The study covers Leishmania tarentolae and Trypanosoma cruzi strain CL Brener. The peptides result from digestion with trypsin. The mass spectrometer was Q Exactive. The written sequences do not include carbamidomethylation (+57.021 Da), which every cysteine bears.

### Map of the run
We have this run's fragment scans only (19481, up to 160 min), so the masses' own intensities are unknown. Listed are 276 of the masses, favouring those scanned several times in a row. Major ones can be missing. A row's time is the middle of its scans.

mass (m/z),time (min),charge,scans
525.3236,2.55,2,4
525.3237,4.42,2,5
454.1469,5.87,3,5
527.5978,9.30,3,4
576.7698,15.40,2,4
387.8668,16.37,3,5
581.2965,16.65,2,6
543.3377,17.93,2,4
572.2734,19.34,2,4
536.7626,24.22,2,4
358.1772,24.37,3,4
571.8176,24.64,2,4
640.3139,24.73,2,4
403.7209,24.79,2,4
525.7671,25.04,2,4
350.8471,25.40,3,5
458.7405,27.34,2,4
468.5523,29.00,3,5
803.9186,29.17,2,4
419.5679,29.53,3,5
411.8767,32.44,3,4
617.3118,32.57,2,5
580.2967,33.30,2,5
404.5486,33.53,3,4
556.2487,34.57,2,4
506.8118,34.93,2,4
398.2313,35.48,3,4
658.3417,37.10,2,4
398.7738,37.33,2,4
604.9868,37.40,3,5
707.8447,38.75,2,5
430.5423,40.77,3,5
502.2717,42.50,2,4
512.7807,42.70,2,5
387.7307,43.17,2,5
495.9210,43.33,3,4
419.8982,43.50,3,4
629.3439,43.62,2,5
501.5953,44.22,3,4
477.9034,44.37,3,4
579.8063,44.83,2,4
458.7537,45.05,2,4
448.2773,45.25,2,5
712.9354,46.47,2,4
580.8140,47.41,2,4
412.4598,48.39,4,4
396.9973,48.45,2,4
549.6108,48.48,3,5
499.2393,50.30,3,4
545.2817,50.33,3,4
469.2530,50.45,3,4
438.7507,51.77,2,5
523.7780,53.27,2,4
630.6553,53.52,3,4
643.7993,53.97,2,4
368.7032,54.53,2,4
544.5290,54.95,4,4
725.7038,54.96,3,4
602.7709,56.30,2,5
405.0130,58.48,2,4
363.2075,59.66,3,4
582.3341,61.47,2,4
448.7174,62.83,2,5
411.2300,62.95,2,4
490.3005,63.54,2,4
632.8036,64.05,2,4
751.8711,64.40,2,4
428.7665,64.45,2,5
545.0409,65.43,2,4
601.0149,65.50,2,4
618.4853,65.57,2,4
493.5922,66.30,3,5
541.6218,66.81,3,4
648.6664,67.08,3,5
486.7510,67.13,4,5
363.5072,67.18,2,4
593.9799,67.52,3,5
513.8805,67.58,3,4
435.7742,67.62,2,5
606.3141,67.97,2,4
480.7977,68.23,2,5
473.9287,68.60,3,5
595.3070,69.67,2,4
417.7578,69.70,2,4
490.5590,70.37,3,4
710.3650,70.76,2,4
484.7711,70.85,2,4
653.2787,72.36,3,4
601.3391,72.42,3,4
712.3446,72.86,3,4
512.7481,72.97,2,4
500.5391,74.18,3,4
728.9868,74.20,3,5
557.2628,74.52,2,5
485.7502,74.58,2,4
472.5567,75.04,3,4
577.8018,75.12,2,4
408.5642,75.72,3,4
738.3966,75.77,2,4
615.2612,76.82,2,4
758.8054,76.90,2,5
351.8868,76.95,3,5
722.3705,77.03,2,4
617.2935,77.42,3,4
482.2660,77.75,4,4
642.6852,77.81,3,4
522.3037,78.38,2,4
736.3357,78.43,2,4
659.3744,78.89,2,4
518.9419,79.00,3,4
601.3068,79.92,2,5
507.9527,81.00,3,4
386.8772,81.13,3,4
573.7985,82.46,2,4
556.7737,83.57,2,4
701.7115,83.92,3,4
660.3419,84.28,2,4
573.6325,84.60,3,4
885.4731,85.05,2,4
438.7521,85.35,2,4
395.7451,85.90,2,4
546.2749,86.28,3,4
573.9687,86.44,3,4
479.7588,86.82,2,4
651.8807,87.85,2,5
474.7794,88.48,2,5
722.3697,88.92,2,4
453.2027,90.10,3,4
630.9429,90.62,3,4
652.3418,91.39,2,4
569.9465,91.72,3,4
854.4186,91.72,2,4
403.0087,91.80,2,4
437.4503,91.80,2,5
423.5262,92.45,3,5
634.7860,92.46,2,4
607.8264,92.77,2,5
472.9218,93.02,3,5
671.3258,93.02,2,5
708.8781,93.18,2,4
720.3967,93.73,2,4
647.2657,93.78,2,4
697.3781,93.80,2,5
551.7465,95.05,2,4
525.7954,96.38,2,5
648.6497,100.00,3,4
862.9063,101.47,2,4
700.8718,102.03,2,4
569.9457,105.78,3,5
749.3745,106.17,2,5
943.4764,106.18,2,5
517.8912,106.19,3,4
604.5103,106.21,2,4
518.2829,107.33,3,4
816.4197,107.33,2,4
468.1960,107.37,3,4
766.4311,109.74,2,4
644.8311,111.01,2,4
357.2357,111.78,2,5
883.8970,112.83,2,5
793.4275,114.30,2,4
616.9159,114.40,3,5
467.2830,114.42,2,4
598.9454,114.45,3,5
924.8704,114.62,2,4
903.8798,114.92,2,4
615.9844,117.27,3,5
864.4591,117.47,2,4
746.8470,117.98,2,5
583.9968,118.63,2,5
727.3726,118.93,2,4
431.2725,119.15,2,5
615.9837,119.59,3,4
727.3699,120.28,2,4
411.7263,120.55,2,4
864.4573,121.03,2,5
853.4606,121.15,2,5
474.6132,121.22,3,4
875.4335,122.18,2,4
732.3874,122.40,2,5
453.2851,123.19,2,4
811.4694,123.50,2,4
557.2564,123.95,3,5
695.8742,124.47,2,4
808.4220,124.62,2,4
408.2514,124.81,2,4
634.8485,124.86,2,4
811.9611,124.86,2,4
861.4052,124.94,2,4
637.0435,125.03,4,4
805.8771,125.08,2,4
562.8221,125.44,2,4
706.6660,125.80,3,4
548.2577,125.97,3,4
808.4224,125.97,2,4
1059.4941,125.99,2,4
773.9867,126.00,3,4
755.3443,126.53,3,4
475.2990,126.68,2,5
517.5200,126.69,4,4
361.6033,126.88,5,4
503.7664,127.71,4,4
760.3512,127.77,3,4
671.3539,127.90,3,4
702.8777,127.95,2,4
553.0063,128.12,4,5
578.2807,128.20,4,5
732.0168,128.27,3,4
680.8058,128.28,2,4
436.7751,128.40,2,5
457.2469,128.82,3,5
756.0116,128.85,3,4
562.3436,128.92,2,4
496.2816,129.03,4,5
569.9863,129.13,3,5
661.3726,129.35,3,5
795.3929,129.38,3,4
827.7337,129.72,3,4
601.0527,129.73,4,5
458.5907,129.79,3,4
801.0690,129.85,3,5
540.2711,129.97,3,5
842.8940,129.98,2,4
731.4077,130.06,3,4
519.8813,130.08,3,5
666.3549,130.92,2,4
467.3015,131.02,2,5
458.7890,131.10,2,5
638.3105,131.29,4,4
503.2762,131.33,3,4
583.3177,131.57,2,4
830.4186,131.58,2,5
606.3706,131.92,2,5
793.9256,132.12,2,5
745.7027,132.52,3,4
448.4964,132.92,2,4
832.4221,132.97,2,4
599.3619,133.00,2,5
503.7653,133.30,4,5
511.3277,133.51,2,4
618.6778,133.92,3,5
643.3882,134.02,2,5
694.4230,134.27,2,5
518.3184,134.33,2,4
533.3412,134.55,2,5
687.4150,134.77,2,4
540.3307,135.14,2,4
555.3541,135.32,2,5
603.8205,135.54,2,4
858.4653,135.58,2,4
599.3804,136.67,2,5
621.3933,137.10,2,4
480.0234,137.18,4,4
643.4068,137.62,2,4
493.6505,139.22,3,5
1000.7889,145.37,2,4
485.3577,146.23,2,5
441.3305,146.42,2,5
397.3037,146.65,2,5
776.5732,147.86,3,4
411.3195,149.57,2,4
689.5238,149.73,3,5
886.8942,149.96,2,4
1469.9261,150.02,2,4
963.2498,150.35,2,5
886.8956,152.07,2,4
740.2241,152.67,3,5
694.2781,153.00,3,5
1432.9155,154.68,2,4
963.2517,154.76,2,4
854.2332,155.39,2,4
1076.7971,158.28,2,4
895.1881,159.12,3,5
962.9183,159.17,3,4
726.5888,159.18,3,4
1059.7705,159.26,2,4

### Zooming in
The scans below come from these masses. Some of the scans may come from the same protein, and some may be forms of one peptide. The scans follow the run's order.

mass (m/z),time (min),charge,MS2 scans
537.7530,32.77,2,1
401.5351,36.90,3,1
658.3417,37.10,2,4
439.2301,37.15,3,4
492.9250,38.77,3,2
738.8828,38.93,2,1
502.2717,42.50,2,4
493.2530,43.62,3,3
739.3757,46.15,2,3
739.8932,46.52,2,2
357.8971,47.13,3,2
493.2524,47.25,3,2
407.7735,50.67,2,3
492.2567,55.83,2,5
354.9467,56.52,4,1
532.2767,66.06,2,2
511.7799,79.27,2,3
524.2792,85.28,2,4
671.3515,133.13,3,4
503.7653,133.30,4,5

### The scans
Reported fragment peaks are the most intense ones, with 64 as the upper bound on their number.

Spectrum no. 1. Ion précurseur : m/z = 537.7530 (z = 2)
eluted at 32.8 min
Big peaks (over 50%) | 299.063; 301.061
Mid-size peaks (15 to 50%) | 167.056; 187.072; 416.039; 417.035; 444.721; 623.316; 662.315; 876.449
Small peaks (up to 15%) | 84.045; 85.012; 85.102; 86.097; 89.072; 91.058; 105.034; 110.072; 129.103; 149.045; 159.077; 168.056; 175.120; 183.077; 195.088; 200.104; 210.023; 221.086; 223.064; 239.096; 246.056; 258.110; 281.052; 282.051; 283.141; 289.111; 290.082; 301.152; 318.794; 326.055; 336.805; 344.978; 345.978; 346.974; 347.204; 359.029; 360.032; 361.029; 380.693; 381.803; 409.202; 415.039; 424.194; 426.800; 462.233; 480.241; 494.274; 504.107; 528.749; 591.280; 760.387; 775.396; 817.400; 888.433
Potential peptides:
- DAAGHEFATR (confidence 99%)
Source protein: 40S ribosomal protein S4 (Tc00.1047053509683.117, Q4D5P4, Trypanosoma cruzi)
Labelled peaks: E-18 immonium 84.045, H immonium 110.072, a2 159.077, y1 175.120, b2 187.072, int(AAG) 200.104, b3 258.110, y3 347.204, y6^2 380.693, y7^2 409.202, y8^2 444.721, y9^2 480.241, y4 494.274, precursor-18^2 528.749, y5 623.316, y6 760.387, y7 817.400, y8 888.433

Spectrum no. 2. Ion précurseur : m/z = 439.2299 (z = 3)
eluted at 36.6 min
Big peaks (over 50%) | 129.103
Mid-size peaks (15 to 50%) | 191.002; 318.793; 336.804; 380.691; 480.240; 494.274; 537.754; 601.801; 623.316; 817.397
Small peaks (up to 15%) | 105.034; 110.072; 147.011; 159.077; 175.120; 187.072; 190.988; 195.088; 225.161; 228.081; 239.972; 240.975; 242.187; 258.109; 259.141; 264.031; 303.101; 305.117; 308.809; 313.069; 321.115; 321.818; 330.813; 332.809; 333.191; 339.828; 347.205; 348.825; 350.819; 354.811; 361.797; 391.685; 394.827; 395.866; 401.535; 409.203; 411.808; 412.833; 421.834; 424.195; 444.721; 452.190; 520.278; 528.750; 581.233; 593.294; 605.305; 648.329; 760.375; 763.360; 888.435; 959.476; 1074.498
Against scan 1, the neutral mass is about 241.18 Da heavier. Shared peaks include scan 1's y5, y6, y6^2, y7, y7^2, y8, y8^2 and y9^2.
Potential peptides:
- LKDAAGHEFATR (confidence 99%)
Source protein: 40S ribosomal protein S4 (Tc00.1047053509683.117, Q4D5P4, Trypanosoma cruzi)
Labelled peaks: H immonium 110.072, int(DA-28) 159.077, y1 175.120, int(DA) 187.072, int(GH) 195.088, b2-17 225.161, b2 242.187, int(DAA) 258.109, y2-17 259.141, y3 347.205, y6^2 380.691, y11^3 401.535, y7^2 409.203, y8^2 444.721, y9^2 480.240, y4 494.274, y10-18^2 528.750, y10^2 537.754, y11-17^2 593.294, y11^2 601.801, y5-18 605.305, y5 623.316, y6 760.375, y7 817.397, y8 888.435, y9 959.476, y10 1074.498

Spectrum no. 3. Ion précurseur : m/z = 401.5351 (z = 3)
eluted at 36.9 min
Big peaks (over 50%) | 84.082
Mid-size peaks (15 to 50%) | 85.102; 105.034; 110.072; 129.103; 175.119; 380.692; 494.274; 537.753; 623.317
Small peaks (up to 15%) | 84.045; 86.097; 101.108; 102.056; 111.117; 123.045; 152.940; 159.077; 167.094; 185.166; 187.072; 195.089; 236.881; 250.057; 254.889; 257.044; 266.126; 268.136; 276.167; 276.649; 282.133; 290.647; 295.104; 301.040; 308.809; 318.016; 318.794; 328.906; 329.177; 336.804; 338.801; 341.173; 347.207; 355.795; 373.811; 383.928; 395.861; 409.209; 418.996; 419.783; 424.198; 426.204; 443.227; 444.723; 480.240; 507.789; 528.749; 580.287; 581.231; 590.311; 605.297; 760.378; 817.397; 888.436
Against scan 2, the neutral mass is about 113.08 Da lighter. Recurring here: that scan's y5, y6, y6^2, y7, y8, y8^2, y9^2 and y10^2.
Potential peptides:
- KDAAGHEFATR (confidence 99%)
Source protein: 40S ribosomal protein S4 (Tc00.1047053509683.117, Q4D5P4, Trypanosoma cruzi)
Labelled peaks: E-18 immonium 84.045, K-17 immonium 84.082, a1 101.108, E immonium 102.056, H immonium 110.072, int(DA-28) 159.077, int(GH-28) 167.094, y1 175.119, int(DA) 187.072, int(GH) 195.089, int(AGH) 266.126, y2 276.167, b6-17^2 282.133, b6^2 290.647, y3 347.207, y6^2 380.692, precursor-17^3 395.861, b5-17 426.204, b5 443.227, y8^2 444.723, y9^2 480.240, y4 494.274, y10-18^2 528.749, y10^2 537.753, b6 580.287, y5 623.317, y6 760.378, y7 817.397, y8 888.436

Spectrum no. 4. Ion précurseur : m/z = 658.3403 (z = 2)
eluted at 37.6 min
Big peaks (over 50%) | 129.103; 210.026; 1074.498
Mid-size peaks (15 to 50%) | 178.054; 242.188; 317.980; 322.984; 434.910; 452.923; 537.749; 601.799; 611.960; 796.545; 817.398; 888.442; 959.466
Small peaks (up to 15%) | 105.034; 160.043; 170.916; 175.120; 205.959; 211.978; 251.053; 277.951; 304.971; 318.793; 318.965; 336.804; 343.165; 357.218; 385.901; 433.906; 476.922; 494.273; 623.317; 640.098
Same neutral mass as scan 2, in a different charge state. Recurring here: scan 2's y4, y5, y7, y8, y9, y10, y10^2 and y11^2.
Potential peptides:
- LKDAAGHEFATR (confidence 99%)
Source protein: 40S ribosomal protein S4 (Tc00.1047053509683.117, Q4D5P4, Trypanosoma cruzi)
Labelled peaks: y1 175.120, b2 242.188, b3 357.218, y4 494.273, y10^2 537.749, y11^2 601.799, y5 623.317, y7 817.398, y8 888.442, y9 959.466, y10 1074.498

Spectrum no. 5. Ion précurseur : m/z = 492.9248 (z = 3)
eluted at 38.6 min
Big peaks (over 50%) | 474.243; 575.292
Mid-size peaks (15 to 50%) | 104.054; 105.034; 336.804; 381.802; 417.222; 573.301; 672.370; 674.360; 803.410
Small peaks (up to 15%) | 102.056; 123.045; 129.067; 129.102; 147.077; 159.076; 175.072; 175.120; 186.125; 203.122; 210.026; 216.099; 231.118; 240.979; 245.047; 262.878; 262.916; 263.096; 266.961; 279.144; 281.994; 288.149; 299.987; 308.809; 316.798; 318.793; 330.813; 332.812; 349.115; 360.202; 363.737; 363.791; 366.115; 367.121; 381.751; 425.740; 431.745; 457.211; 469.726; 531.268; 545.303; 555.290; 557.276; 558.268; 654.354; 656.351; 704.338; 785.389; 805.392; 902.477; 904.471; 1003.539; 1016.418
Potential peptides:
- SSNGKVVMVTGGANR (confidence 99%)
Source protein: 40S ribosomal protein S4 (Tc00.1047053509683.117, Q4D5P4, Trypanosoma cruzi)
Labelled peaks: M immonium 104.054, int(GA) 129.067, a2 147.077, int(TG) 159.076, b2 175.072, y1 175.120, int(GK) 186.125, int(VM-28) 203.122, int(TGG) 216.099, int(VM) 231.118, y6-18^2 279.144, y6^2 288.149, y3 360.202, y4 417.222, y5 474.243, a6 545.303, b6-18 555.290, y6-18 557.276, y6-17 558.268, b6 573.301, y6 575.292, b7-18 654.354, y7-18 656.351, b7 672.370, y7 674.360, b8 803.410, b9 902.477, y9 904.471

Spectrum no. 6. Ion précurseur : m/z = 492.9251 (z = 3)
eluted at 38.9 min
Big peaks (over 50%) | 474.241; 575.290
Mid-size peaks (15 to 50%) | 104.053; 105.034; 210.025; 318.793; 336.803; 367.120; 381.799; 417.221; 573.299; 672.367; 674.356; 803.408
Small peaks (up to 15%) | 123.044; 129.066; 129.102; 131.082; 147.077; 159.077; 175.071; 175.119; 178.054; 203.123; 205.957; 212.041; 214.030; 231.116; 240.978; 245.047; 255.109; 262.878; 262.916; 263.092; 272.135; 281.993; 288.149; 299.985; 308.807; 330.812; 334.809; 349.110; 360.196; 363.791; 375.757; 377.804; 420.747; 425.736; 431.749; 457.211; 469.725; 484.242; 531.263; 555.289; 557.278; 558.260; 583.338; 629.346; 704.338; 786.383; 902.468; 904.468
Same precursor as scan 5 and at about the same time. Recurring here: scan 5's y1, y3, y4, y5, y6, y6^2, y7 and y9.
Potential peptides:
- SSNGKVVMVTGGANR (confidence 99%)
Source protein: 40S ribosomal protein S4 (Tc00.1047053509683.117, Q4D5P4, Trypanosoma cruzi)
Labelled peaks: M immonium 104.053, int(GA) 129.066, int(TG-28) 131.082, a2 147.077, int(TG) 159.077, b2 175.071, y1 175.119, int(VM-28) 203.123, int(VM) 231.116, y2-17 272.135, y6^2 288.149, y3 360.196, y4 417.221, y5 474.241, b6-18 555.289, y6-18 557.278, y6-17 558.260, b6 573.299, y6 575.290, b7 672.367, y7 674.356, b8-17 786.383, b8 803.408, b9 902.468, y9 904.468

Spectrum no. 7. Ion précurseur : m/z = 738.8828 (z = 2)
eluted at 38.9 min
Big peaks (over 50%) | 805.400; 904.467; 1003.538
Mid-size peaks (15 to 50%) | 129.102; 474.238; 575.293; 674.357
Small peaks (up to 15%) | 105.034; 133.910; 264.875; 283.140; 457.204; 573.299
The same neutral mass as scan 5, at another charge and at about the same time. Shared peaks include scan 5's b6, y6, y7 and y9.
Potential peptides:
- SSNGKVVMVTGGANR (confidence 90%)
Source protein: 40S ribosomal protein S4 (Tc00.1047053509683.117, Q4D5P4, Trypanosoma cruzi)
Labelled peaks: b5-17 457.204, b5 474.238, b6 573.299, y6 575.293, y7 674.357, y8 805.400, y9 904.467, b10 1003.538

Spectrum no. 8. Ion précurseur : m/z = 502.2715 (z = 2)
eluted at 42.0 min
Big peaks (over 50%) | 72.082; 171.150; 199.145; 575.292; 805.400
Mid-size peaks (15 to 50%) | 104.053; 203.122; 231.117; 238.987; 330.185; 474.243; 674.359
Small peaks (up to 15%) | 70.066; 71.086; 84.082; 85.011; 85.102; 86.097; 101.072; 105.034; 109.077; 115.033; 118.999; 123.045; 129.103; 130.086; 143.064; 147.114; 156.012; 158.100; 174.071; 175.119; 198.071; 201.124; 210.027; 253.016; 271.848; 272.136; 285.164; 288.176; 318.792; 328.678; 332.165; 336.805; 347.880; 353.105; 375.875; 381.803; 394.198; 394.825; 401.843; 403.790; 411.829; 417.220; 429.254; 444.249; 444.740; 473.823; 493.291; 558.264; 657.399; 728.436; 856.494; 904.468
Against scan 7, the neutral mass is about 473.22 Da lighter. The peaks in common include scan 7's y6, y7, y8 and y9.
Potential peptides:
- VVMVTGGANR (confidence 99%)
Source protein: 40S ribosomal protein S4 (Tc00.1047053509683.117, Q4D5P4, Trypanosoma cruzi)
Labelled peaks: V immonium 72.082, M immonium 104.053, a2 171.150, y1 175.119, b2 199.145, int(VT) 201.124, int(VM-28) 203.122, int(VM) 231.117, y2-17 272.136, y7-18^2 328.678, b3 330.185, int(MVT) 332.165, y8-18^2 394.198, y4 417.220, b4 429.254, y5 474.243, y6-17 558.264, y6 575.292, y7 674.359, y8 805.400, y9 904.468

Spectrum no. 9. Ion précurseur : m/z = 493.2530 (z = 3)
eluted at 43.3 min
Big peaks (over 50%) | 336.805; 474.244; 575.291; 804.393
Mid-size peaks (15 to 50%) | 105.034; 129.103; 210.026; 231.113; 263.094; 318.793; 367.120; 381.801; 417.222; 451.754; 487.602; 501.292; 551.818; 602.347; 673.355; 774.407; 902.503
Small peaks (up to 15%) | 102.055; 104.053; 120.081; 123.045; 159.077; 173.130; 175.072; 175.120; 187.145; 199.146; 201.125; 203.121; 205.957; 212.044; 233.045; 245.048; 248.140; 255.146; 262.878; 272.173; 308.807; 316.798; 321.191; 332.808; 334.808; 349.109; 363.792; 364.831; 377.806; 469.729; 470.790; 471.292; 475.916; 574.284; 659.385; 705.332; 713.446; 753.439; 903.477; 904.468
Relative to scan 6, the neutral mass is about 0.98 Da heavier. The peaks in common include that scan's b2, y1, y4, y5, y6 and y9. Shifted by that mass: that scan's b6 to 574.284, b7 to 673.355, b8 to 804.393.
Potential peptides:
- SSN(deam)GKVVMVTGGANR (confidence 95%)
Source protein: 40S ribosomal protein S4 (Tc00.1047053509683.117, Q4D5P4, Trypanosoma cruzi)
Labelled peaks: M immonium 104.053, b2 175.072, y1 175.120, y4 417.222, y5 474.244, b6 574.284, y6 575.291, b7 673.355, b8 804.393, y9 904.468

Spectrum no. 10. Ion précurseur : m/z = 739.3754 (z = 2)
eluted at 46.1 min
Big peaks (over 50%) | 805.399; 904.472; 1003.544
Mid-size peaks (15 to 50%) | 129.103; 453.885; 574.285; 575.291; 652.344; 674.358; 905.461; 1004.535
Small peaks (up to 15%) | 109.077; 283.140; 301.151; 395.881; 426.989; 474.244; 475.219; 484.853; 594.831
Same neutral mass as scan 9, at another charge, but 3 min later. The peaks in common include scan 9's b6, y5, y6 and y9.
Potential peptides:
- SSN(deam)GKVVMVTGGANR (confidence 99%)
Source protein: 40S ribosomal protein S4 (Tc00.1047053509683.117, Q4D5P4, Trypanosoma cruzi)
Labelled peaks: int(N(deam)GK) 301.151, y5 474.244, b5 475.219, b6 574.285, y6 575.291, y12^2 594.831, y13^2 652.344, y7 674.358, y8 805.399, y9 904.472, y10 1003.544

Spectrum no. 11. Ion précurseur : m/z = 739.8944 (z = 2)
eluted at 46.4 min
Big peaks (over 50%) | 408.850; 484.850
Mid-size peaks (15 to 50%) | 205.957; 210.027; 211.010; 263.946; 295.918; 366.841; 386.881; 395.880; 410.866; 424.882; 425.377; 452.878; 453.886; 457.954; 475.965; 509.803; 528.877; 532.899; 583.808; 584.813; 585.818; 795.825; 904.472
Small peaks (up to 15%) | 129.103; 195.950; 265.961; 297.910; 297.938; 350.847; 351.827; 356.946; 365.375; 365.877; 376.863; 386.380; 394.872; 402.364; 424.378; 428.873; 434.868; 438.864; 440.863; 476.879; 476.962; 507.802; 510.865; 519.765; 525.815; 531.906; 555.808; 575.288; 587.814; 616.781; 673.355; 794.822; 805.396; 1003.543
Potential peptides:
- SSN(deam)GKVVMVTGGANR picked at isotope +1 (confidence 25%)
- SSNGKVVMVTGGANR picked at isotope +2 (confidence 15%)
Either deamidation, or the instrument picked a heavier isotope.
Source protein: 40S ribosomal protein S4 (Tc00.1047053509683.117, Q4D5P4, Trypanosoma cruzi), if the peptide is right
Labelled peaks (top candidate): y6 575.288, b7 673.355, y8 805.396, y9 904.472, y10 1003.543

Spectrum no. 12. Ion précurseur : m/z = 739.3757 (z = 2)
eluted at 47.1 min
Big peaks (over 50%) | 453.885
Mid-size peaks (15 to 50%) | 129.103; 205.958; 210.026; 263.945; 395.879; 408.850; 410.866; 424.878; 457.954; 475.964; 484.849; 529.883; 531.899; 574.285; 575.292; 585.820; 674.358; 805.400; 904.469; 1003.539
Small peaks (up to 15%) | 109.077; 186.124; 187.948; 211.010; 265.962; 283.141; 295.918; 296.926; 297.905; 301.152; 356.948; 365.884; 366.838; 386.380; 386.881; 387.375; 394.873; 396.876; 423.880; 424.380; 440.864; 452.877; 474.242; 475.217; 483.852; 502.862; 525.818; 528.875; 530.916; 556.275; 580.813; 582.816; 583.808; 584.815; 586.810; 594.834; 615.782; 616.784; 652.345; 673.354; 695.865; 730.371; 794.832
Same neutral mass as scan 9, in a different charge state, but 4 min later. Recurring here: scan 9's b6, b7, y5, y6 and y9.
Potential peptides:
- SSN(deam)GKVVMVTGGANR (confidence 99%)
Source protein: 40S ribosomal protein S4 (Tc00.1047053509683.117, Q4D5P4, Trypanosoma cruzi)
Labelled peaks: int(N(deam)GK) 301.152, y5 474.242, b5 475.217, b6-18 556.275, b6 574.285, y6 575.292, y12^2 594.834, y13^2 652.345, b7 673.354, y7 674.358, y14^2 695.865, precursor-18^2 730.371, y8 805.400, y9 904.469, y10 1003.539

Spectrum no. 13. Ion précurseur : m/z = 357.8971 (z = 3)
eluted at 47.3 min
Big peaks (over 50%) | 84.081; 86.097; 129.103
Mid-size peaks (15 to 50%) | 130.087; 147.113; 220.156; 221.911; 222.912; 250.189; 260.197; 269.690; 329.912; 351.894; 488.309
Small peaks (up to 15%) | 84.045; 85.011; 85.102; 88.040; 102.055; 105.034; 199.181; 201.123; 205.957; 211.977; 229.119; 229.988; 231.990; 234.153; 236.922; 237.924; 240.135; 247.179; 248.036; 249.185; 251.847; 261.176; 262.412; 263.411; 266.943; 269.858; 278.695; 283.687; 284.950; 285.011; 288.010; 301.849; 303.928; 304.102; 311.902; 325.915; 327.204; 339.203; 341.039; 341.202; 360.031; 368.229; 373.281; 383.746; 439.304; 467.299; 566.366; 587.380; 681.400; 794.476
Potential peptides:
- EKKVVDLIK (confidence 98%)
Source protein: 40S ribosomal protein S4 (Tc00.1047053509683.117, Q4D5P4, Trypanosoma cruzi)
Labelled peaks: E-18 immonium 84.045, K-17 immonium 84.081, L/I immonium 86.097, D immonium 88.040, a1 102.055, y1-18 129.103, y1-17 130.087, y1 147.113, int(DL-28) 201.123, int(DL) 229.119, b4-18^2 234.153, b2-18 240.135, y2 260.197, b5-18^2 283.687, b6-18^2 341.202, precursor-18^3 351.894, b3-18 368.229, y3 373.281, b4-18 467.299, y4 488.309, b5-18 566.366, y5 587.380, b6-18 681.400, b7-18 794.476

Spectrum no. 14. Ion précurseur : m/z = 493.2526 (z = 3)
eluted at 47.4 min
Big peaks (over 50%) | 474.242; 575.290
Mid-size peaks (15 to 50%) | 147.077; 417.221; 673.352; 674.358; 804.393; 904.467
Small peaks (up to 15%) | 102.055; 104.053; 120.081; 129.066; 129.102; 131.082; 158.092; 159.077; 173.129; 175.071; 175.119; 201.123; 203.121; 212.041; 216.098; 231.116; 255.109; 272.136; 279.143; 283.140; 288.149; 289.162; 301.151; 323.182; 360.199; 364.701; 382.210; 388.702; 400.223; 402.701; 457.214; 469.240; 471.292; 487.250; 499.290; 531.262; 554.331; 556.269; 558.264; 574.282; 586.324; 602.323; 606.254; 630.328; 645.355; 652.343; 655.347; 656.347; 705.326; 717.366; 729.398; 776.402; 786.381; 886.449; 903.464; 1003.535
Same neutral mass as scan 10, in a different charge state. Shared peaks include scan 10's b6, y5, y6, y7, y9, y10 and y13^2.
Potential peptides:
- SSN(deam)GKVVMVTGGANR (confidence 95%)
Source protein: 40S ribosomal protein S4 (Tc00.1047053509683.117, Q4D5P4, Trypanosoma cruzi)
Labelled peaks: M immonium 104.053, int(GA) 129.066, int(TG-28) 131.082, a2 147.077, y1-17 158.092, int(TG) 159.077, int(VT-28) 173.129, b2 175.071, y1 175.119, int(VT) 201.123, int(VM-28) 203.121, int(TGG) 216.098, int(VM) 231.116, y2-17 272.136, y6-18^2 279.143, y6^2 288.149, y2 289.162, int(N(deam)GK) 301.151, y3 360.199, b8^2 402.701, y4 417.221, y5-17 457.214, y5 474.242, precursor-18^3 487.250, b6-18 556.269, y6-17 558.264, b6 574.282, y6 575.290, a7 645.355, y13^2 652.343, b7-18 655.347, y7-18 656.347, b7 673.352, y7 674.358, a8 776.402, b8-18 786.381, b8 804.393, b9 903.464, y9 904.467, y10 1003.535

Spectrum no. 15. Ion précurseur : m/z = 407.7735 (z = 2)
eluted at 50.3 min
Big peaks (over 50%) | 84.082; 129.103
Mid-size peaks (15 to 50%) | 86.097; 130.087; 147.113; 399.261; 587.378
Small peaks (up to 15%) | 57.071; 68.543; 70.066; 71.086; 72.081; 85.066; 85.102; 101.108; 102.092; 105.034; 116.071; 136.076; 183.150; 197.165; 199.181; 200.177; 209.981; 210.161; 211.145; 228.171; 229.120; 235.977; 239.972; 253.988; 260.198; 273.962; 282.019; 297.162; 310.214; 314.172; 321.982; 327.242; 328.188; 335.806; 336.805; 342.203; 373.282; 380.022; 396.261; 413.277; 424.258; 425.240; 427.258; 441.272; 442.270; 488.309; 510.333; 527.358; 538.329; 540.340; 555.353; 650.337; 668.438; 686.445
Against scan 13, this peptide measures about 257.14 Da lighter. Recurring here: scan 13's y1, y2, y3, y4 and y5.
Potential peptides:
- KVVDLIK (confidence 99%)
Source protein: 40S ribosomal protein S4 (Tc00.1047053509683.117, Q4D5P4, Trypanosoma cruzi)
Labelled peaks: V immonium 72.081, K-17 immonium 84.082, L/I immonium 86.097, a1 101.108, y1-18 129.103, y1-17 130.087, y1 147.113, a2 200.177, b2-18 210.161, b2-17 211.145, b2 228.171, y2 260.198, b3-17 310.214, int(VVD) 314.172, b3 327.242, int(VDL) 328.188, int(DLI) 342.203, y3 373.282, precursor-17^2 399.261, b4-18 424.258, b4-17 425.240, int(VVDL) 427.258, int(VDLI) 441.272, b4 442.270, y4 488.309, a5 527.358, b5-17 538.329, b5 555.353, y5 587.378, b6 668.438, y6 686.445

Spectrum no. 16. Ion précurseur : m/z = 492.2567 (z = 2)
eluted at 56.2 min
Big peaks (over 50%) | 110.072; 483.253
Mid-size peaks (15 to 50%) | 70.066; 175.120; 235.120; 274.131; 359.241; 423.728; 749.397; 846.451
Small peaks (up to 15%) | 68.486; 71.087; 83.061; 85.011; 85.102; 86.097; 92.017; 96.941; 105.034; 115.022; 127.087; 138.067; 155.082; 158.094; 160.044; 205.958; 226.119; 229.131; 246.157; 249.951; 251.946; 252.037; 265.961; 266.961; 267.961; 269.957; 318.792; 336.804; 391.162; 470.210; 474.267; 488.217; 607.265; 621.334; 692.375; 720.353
Potential peptides:
- HPGAFDIAR (confidence 99%)
Source protein: 40S ribosomal protein S4 (Tc00.1047053509683.117, Q4D5P4, Trypanosoma cruzi)
Labelled peaks: P immonium 70.066, L/I immonium 86.097, H immonium 110.072, int(PG-28) 127.087, int(PG) 155.082, y1-17 158.094, y1 175.120, int(PGA) 226.119, y2-17 229.131, b2 235.120, y2 246.157, b3-18 274.131, y3 359.241, int(GAFD) 391.162, y8^2 423.728, y4 474.267, precursor-18^2 483.253, int(PGAFD) 488.217, b6-18 607.265, y5 621.334, y6 692.375, b7-18 720.353, y7 749.397, y8 846.451

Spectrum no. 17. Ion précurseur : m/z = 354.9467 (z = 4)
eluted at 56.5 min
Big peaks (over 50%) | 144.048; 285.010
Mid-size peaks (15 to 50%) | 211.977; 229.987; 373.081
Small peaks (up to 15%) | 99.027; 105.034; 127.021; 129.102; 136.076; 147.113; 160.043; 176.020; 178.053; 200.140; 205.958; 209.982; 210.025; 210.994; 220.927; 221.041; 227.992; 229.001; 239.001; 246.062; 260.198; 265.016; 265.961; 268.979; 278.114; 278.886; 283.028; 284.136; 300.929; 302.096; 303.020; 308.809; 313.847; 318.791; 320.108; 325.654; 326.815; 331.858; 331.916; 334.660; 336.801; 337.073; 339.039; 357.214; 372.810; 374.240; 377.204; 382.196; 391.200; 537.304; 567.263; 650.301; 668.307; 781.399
Potential peptides:
- THRGDTLVYNLK (confidence 90%)
Source protein: 40S ribosomal protein S4 (Tc00.1047053509683.117, Q4D5P4, Trypanosoma cruzi)
Labelled peaks: y1-18 129.102, Y immonium 136.076, y1 147.113, y2 260.198, b5^2 284.136, b6-18^2 325.654, b6^2 334.660, y3-17 357.214, y3 374.240, b3-18 377.204, b7-18^2 382.196, b7^2 391.200, y4 537.304, b5 567.263, b6-18 650.301, b6 668.307, b7 781.399

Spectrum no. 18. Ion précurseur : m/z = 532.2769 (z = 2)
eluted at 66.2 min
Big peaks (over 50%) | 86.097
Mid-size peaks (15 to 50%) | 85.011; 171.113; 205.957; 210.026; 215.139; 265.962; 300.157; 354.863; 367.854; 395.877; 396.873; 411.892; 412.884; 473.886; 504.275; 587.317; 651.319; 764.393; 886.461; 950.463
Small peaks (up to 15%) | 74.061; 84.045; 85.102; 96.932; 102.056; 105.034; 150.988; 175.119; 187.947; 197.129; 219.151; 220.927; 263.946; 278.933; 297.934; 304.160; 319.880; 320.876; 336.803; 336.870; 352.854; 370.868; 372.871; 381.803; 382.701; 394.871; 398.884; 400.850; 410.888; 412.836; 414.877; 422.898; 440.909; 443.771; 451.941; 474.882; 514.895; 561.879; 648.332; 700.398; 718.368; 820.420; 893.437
Potential peptides:
- IGEIM(ox)SIER (confidence 99%)
Source protein: 40S ribosomal protein S4 (Tc00.1047053509683.117, Q4D5P4, Trypanosoma cruzi)
Labelled peaks: E-18 immonium 84.045, L/I immonium 86.097, E immonium 102.056, b2 171.113, y1 175.119, b3 300.157, y2 304.160, y6^2 382.701, y4 504.275, y5-64 587.317, y5 651.319, y6-64 700.398, y6 764.393, y8-64 886.461, y7 893.437, y8 950.463

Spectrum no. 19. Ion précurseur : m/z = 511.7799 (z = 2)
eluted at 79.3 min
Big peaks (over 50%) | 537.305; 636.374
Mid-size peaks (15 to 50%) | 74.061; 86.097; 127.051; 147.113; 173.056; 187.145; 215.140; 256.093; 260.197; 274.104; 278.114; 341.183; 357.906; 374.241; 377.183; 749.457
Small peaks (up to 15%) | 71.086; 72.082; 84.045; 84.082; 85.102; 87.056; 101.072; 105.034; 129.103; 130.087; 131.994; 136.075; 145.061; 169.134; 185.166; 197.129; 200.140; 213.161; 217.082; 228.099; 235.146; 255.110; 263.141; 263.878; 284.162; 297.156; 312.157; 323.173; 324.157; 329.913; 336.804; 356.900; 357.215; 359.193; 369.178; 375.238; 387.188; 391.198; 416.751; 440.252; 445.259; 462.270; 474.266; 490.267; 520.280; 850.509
Compared with scan 17, the neutral mass is about 394.21 Da lighter. The peaks in common include scan 17's y1, y2, y3 and y4. Moved by the same mass: scan 17's b5 to 173.056 (b2 here), b7 to 387.188 (b4 here).
Potential peptides:
- GDTLVYNLK (confidence 90%)
- GDTIVYNLK (confidence 10%)
The sequence fits with Ile and with Leu.
Source protein: 40S ribosomal protein S4 (Tc00.1047053509683.117, Q4D5P4, Trypanosoma cruzi)
Labelled peaks (top candidate): V immonium 72.082, T immonium 74.061, K-17 immonium 84.082, L/I immonium 86.097, N immonium 87.056, y1-18 129.103, y1-17 130.087, Y immonium 136.075, a2 145.061, y1 147.113, b2 173.056, int(LV-28) 185.166, int(TL-28) 187.145, int(TL-18) 197.129, int(LV) 213.161, int(TL) 215.140, int(DT) 217.082, int(VY-28) 235.146, b3-18 256.093, y2 260.197, int(VY) 263.141, b3 274.104, int(YN) 278.114, y3-17 357.215, a4 359.193, b4-18 369.178, y3 374.241, int(VYN) 377.183, b4 387.188, int(YNL) 391.198, y7-18^2 416.751, y8-18^2 474.266, int(LVYN) 490.267, y4-17 520.280, y4 537.305, y5 636.374, y6 749.457, y7 850.509

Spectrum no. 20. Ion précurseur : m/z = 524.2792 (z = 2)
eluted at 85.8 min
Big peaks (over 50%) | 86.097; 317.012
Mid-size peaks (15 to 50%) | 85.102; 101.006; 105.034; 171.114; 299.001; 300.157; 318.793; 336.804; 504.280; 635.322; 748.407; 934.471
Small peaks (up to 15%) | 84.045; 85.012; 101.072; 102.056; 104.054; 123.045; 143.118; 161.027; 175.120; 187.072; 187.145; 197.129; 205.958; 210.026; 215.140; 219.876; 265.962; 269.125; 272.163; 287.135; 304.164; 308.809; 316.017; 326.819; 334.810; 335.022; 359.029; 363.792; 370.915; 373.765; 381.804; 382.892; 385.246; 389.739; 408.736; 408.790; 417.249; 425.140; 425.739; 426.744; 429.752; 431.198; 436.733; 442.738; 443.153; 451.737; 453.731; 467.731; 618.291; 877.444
Against scan 18, the neutral mass is about 16.00 Da lighter. The peaks in common include that scan's b2, b3, y1, y2 and y4. Shifted by that mass: that scan's y5 to 635.322, y6 to 748.407, y7 to 877.444, y8 to 934.471.
Potential peptides:
- IGEIMSIER (confidence 99%)
Source protein: 40S ribosomal protein S4 (Tc00.1047053509683.117, Q4D5P4, Trypanosoma cruzi)
Labelled peaks: E-18 immonium 84.045, L/I immonium 86.097, E immonium 102.056, M immonium 104.054, a2 143.118, b2 171.114, y1 175.120, int(GE) 187.072, a3 272.163, y2-17 287.135, b3 300.157, y2 304.164, y3 417.249, int(GEIM) 431.198, y4 504.280, y5-17 618.291, y5 635.322, y6 748.407, y7 877.444, y8 934.471

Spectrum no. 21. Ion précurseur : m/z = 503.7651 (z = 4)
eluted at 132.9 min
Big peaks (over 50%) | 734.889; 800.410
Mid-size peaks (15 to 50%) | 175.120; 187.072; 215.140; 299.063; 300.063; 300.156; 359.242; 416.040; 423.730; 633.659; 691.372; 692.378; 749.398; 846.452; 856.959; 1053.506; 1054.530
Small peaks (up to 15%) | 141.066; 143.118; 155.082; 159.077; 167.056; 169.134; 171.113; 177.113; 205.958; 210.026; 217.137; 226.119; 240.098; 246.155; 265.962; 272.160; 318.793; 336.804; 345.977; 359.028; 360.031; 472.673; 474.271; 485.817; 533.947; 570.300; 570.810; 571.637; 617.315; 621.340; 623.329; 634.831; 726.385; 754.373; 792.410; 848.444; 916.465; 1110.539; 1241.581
Compared with scan 20, the neutral mass is about 964.49 Da heavier. The peaks in common include scan 20's b2, b3 and y1.
Potential peptides:
- IGEIMSIERHPGAFDIAR (confidence 99%)
Source protein: 40S ribosomal protein S4 (Tc00.1047053509683.117, Q4D5P4, Trypanosoma cruzi)
Labelled peaks: a2 143.118, int(PG) 155.082, int(GE-28) 159.077, b2 171.113, y1 175.120, int(GE) 187.072, int(PGA) 226.119, y2 246.155, a3 272.160, b3 300.156, y3 359.242, y8^2 423.730, y4 474.271, y14^3 533.947, y15^3 571.637, y5 621.340, b11-18^2 623.329, y17^3 633.659, y11^2 634.831, y12^2 691.372, y6 692.378, b7-18 726.385, y13^2 734.889, y7 749.398, y14^2 800.410, y8 846.452, y15-17^2 848.444, y15^2 856.959

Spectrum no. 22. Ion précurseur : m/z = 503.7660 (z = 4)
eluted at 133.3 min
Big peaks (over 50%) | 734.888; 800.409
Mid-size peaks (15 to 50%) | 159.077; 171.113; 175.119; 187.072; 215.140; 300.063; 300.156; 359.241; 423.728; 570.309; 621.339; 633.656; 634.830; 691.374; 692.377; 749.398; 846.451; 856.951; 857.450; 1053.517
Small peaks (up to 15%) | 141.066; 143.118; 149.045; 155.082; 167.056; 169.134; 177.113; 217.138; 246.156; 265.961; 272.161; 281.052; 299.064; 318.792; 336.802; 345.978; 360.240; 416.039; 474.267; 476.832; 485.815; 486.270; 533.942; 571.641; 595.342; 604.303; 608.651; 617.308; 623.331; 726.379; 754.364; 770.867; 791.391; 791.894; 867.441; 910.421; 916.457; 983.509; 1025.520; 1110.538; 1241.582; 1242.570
The same precursor as scan 21 and at about the same time. The peaks in common include scan 21's y11^2, y12^2, y13^2, y14^2, y14^3, y15^2, y15^3 and y17^3.
Potential peptides:
- IGEIMSIERHPGAFDIAR (confidence 99%)
Source protein: 40S ribosomal protein S4 (Tc00.1047053509683.117, Q4D5P4, Trypanosoma cruzi)
Labelled peaks: a2 143.118, int(PG) 155.082, int(GE-28) 159.077, b2 171.113, y1 175.119, int(GE) 187.072, y2 246.156, a3 272.161, b3 300.156, y3 359.241, y8^2 423.728, y4 474.267, int(SIER) 486.270, y14^3 533.942, y10^2 570.309, y15^3 571.641, y5 621.339, b11-18^2 623.331, y17^3 633.656, y11^2 634.830, y12^2 691.374, y6 692.377, y13^2 734.888, y7 749.398, y14-17^2 791.894, y14^2 800.409, y8 846.451, y15^2 856.951, y15^2 13C 857.450, y9 983.509

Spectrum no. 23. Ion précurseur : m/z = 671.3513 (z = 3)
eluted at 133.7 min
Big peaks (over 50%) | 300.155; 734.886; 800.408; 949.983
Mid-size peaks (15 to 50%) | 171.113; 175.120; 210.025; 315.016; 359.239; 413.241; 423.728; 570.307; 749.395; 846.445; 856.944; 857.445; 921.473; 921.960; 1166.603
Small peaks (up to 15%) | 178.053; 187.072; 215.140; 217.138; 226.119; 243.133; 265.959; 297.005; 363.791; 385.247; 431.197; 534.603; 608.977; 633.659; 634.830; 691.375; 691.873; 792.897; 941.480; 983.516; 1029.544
Same neutral mass as scan 21, in a different charge state. Recurring here: that scan's y8, y8^2, y11^2, y12^2, y13^2, y14^2, y15^2 and y17^3.
Potential peptides:
- IGEIMSIERHPGAFDIAR (confidence 99%)
Source protein: 40S ribosomal protein S4 (Tc00.1047053509683.117, Q4D5P4, Trypanosoma cruzi)
Labelled peaks: b2 171.113, y1 175.120, int(GE) 187.072, int(EI-28) 215.140, int(PGA) 226.119, int(EI) 243.133, b3 300.155, y3 359.239, a4 385.247, b4 413.241, y8^2 423.728, int(GEIM) 431.197, y10^2 570.307, y17^3 633.659, y11^2 634.830, y12^2 691.375, y12^2 13C 691.873, y13^2 734.886, y7 749.395, y14^2 800.408, y8 846.445, y15^2 856.944, y15^2 13C 857.445, y16^2 921.473, y17-17^2 941.480, y17^2 949.983, y9 983.516, b9 1029.544, b10 1166.603

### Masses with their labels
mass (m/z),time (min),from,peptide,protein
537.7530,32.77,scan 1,DAAGHEFATR,40S ribosomal protein S4 (Q4D5P4)
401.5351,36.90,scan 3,KDAAGHEFATR,40S ribosomal protein S4 (Q4D5P4)
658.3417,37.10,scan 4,LKDAAGHEFATR,40S ribosomal protein S4 (Q4D5P4)
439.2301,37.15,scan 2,LKDAAGHEFATR,40S ribosomal protein S4 (Q4D5P4)
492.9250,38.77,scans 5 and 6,SSNGKVVMVTGGANR,40S ribosomal protein S4 (Q4D5P4)
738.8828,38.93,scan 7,SSNGKVVMVTGGANR,40S ribosomal protein S4 (Q4D5P4)
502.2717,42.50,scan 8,VVMVTGGANR,40S ribosomal protein S4 (Q4D5P4)
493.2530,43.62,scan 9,SSN(deam)GKVVMVTGGANR,40S ribosomal protein S4 (Q4D5P4)
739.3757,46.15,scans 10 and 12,SSN(deam)GKVVMVTGGANR,40S ribosomal protein S4 (Q4D5P4)
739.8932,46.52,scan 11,SSN(deam)GKVVMVTGGANR picked at isotope +1 (only a guess),"40S ribosomal protein S4 (Q4D5P4), if the peptide is right"
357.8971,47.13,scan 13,EKKVVDLIK,40S ribosomal protein S4 (Q4D5P4)
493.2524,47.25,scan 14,SSN(deam)GKVVMVTGGANR,40S ribosomal protein S4 (Q4D5P4)
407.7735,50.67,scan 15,KVVDLIK,40S ribosomal protein S4 (Q4D5P4)
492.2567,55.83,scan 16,HPGAFDIAR,40S ribosomal protein S4 (Q4D5P4)
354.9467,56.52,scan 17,THRGDTLVYNLK,40S ribosomal protein S4 (Q4D5P4)
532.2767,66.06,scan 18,IGEIM(ox)SIER,40S ribosomal protein S4 (Q4D5P4)
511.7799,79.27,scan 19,GDTLVYNLK,40S ribosomal protein S4 (Q4D5P4)
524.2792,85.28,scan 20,IGEIMSIER,40S ribosomal protein S4 (Q4D5P4)
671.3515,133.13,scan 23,IGEIMSIERHPGAFDIAR,40S ribosomal protein S4 (Q4D5P4)
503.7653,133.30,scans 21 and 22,IGEIMSIERHPGAFDIAR,40S ribosomal protein S4 (Q4D5P4)

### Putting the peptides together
- Scans 1, 2, 3, 4, 5, 6, 7, 8, 9, 10, 12, 13, 14, 15, 16, 17, 18, 19, 20, 21, 22 and 23: 12 peptides of 40S ribosomal protein S4 (Tc00.1047053509683.117, Q4D5P4, Trypanosoma cruzi). These scans cover residues 151-186 and 189-218 of its 273 residues. Scan 11 may belong here too.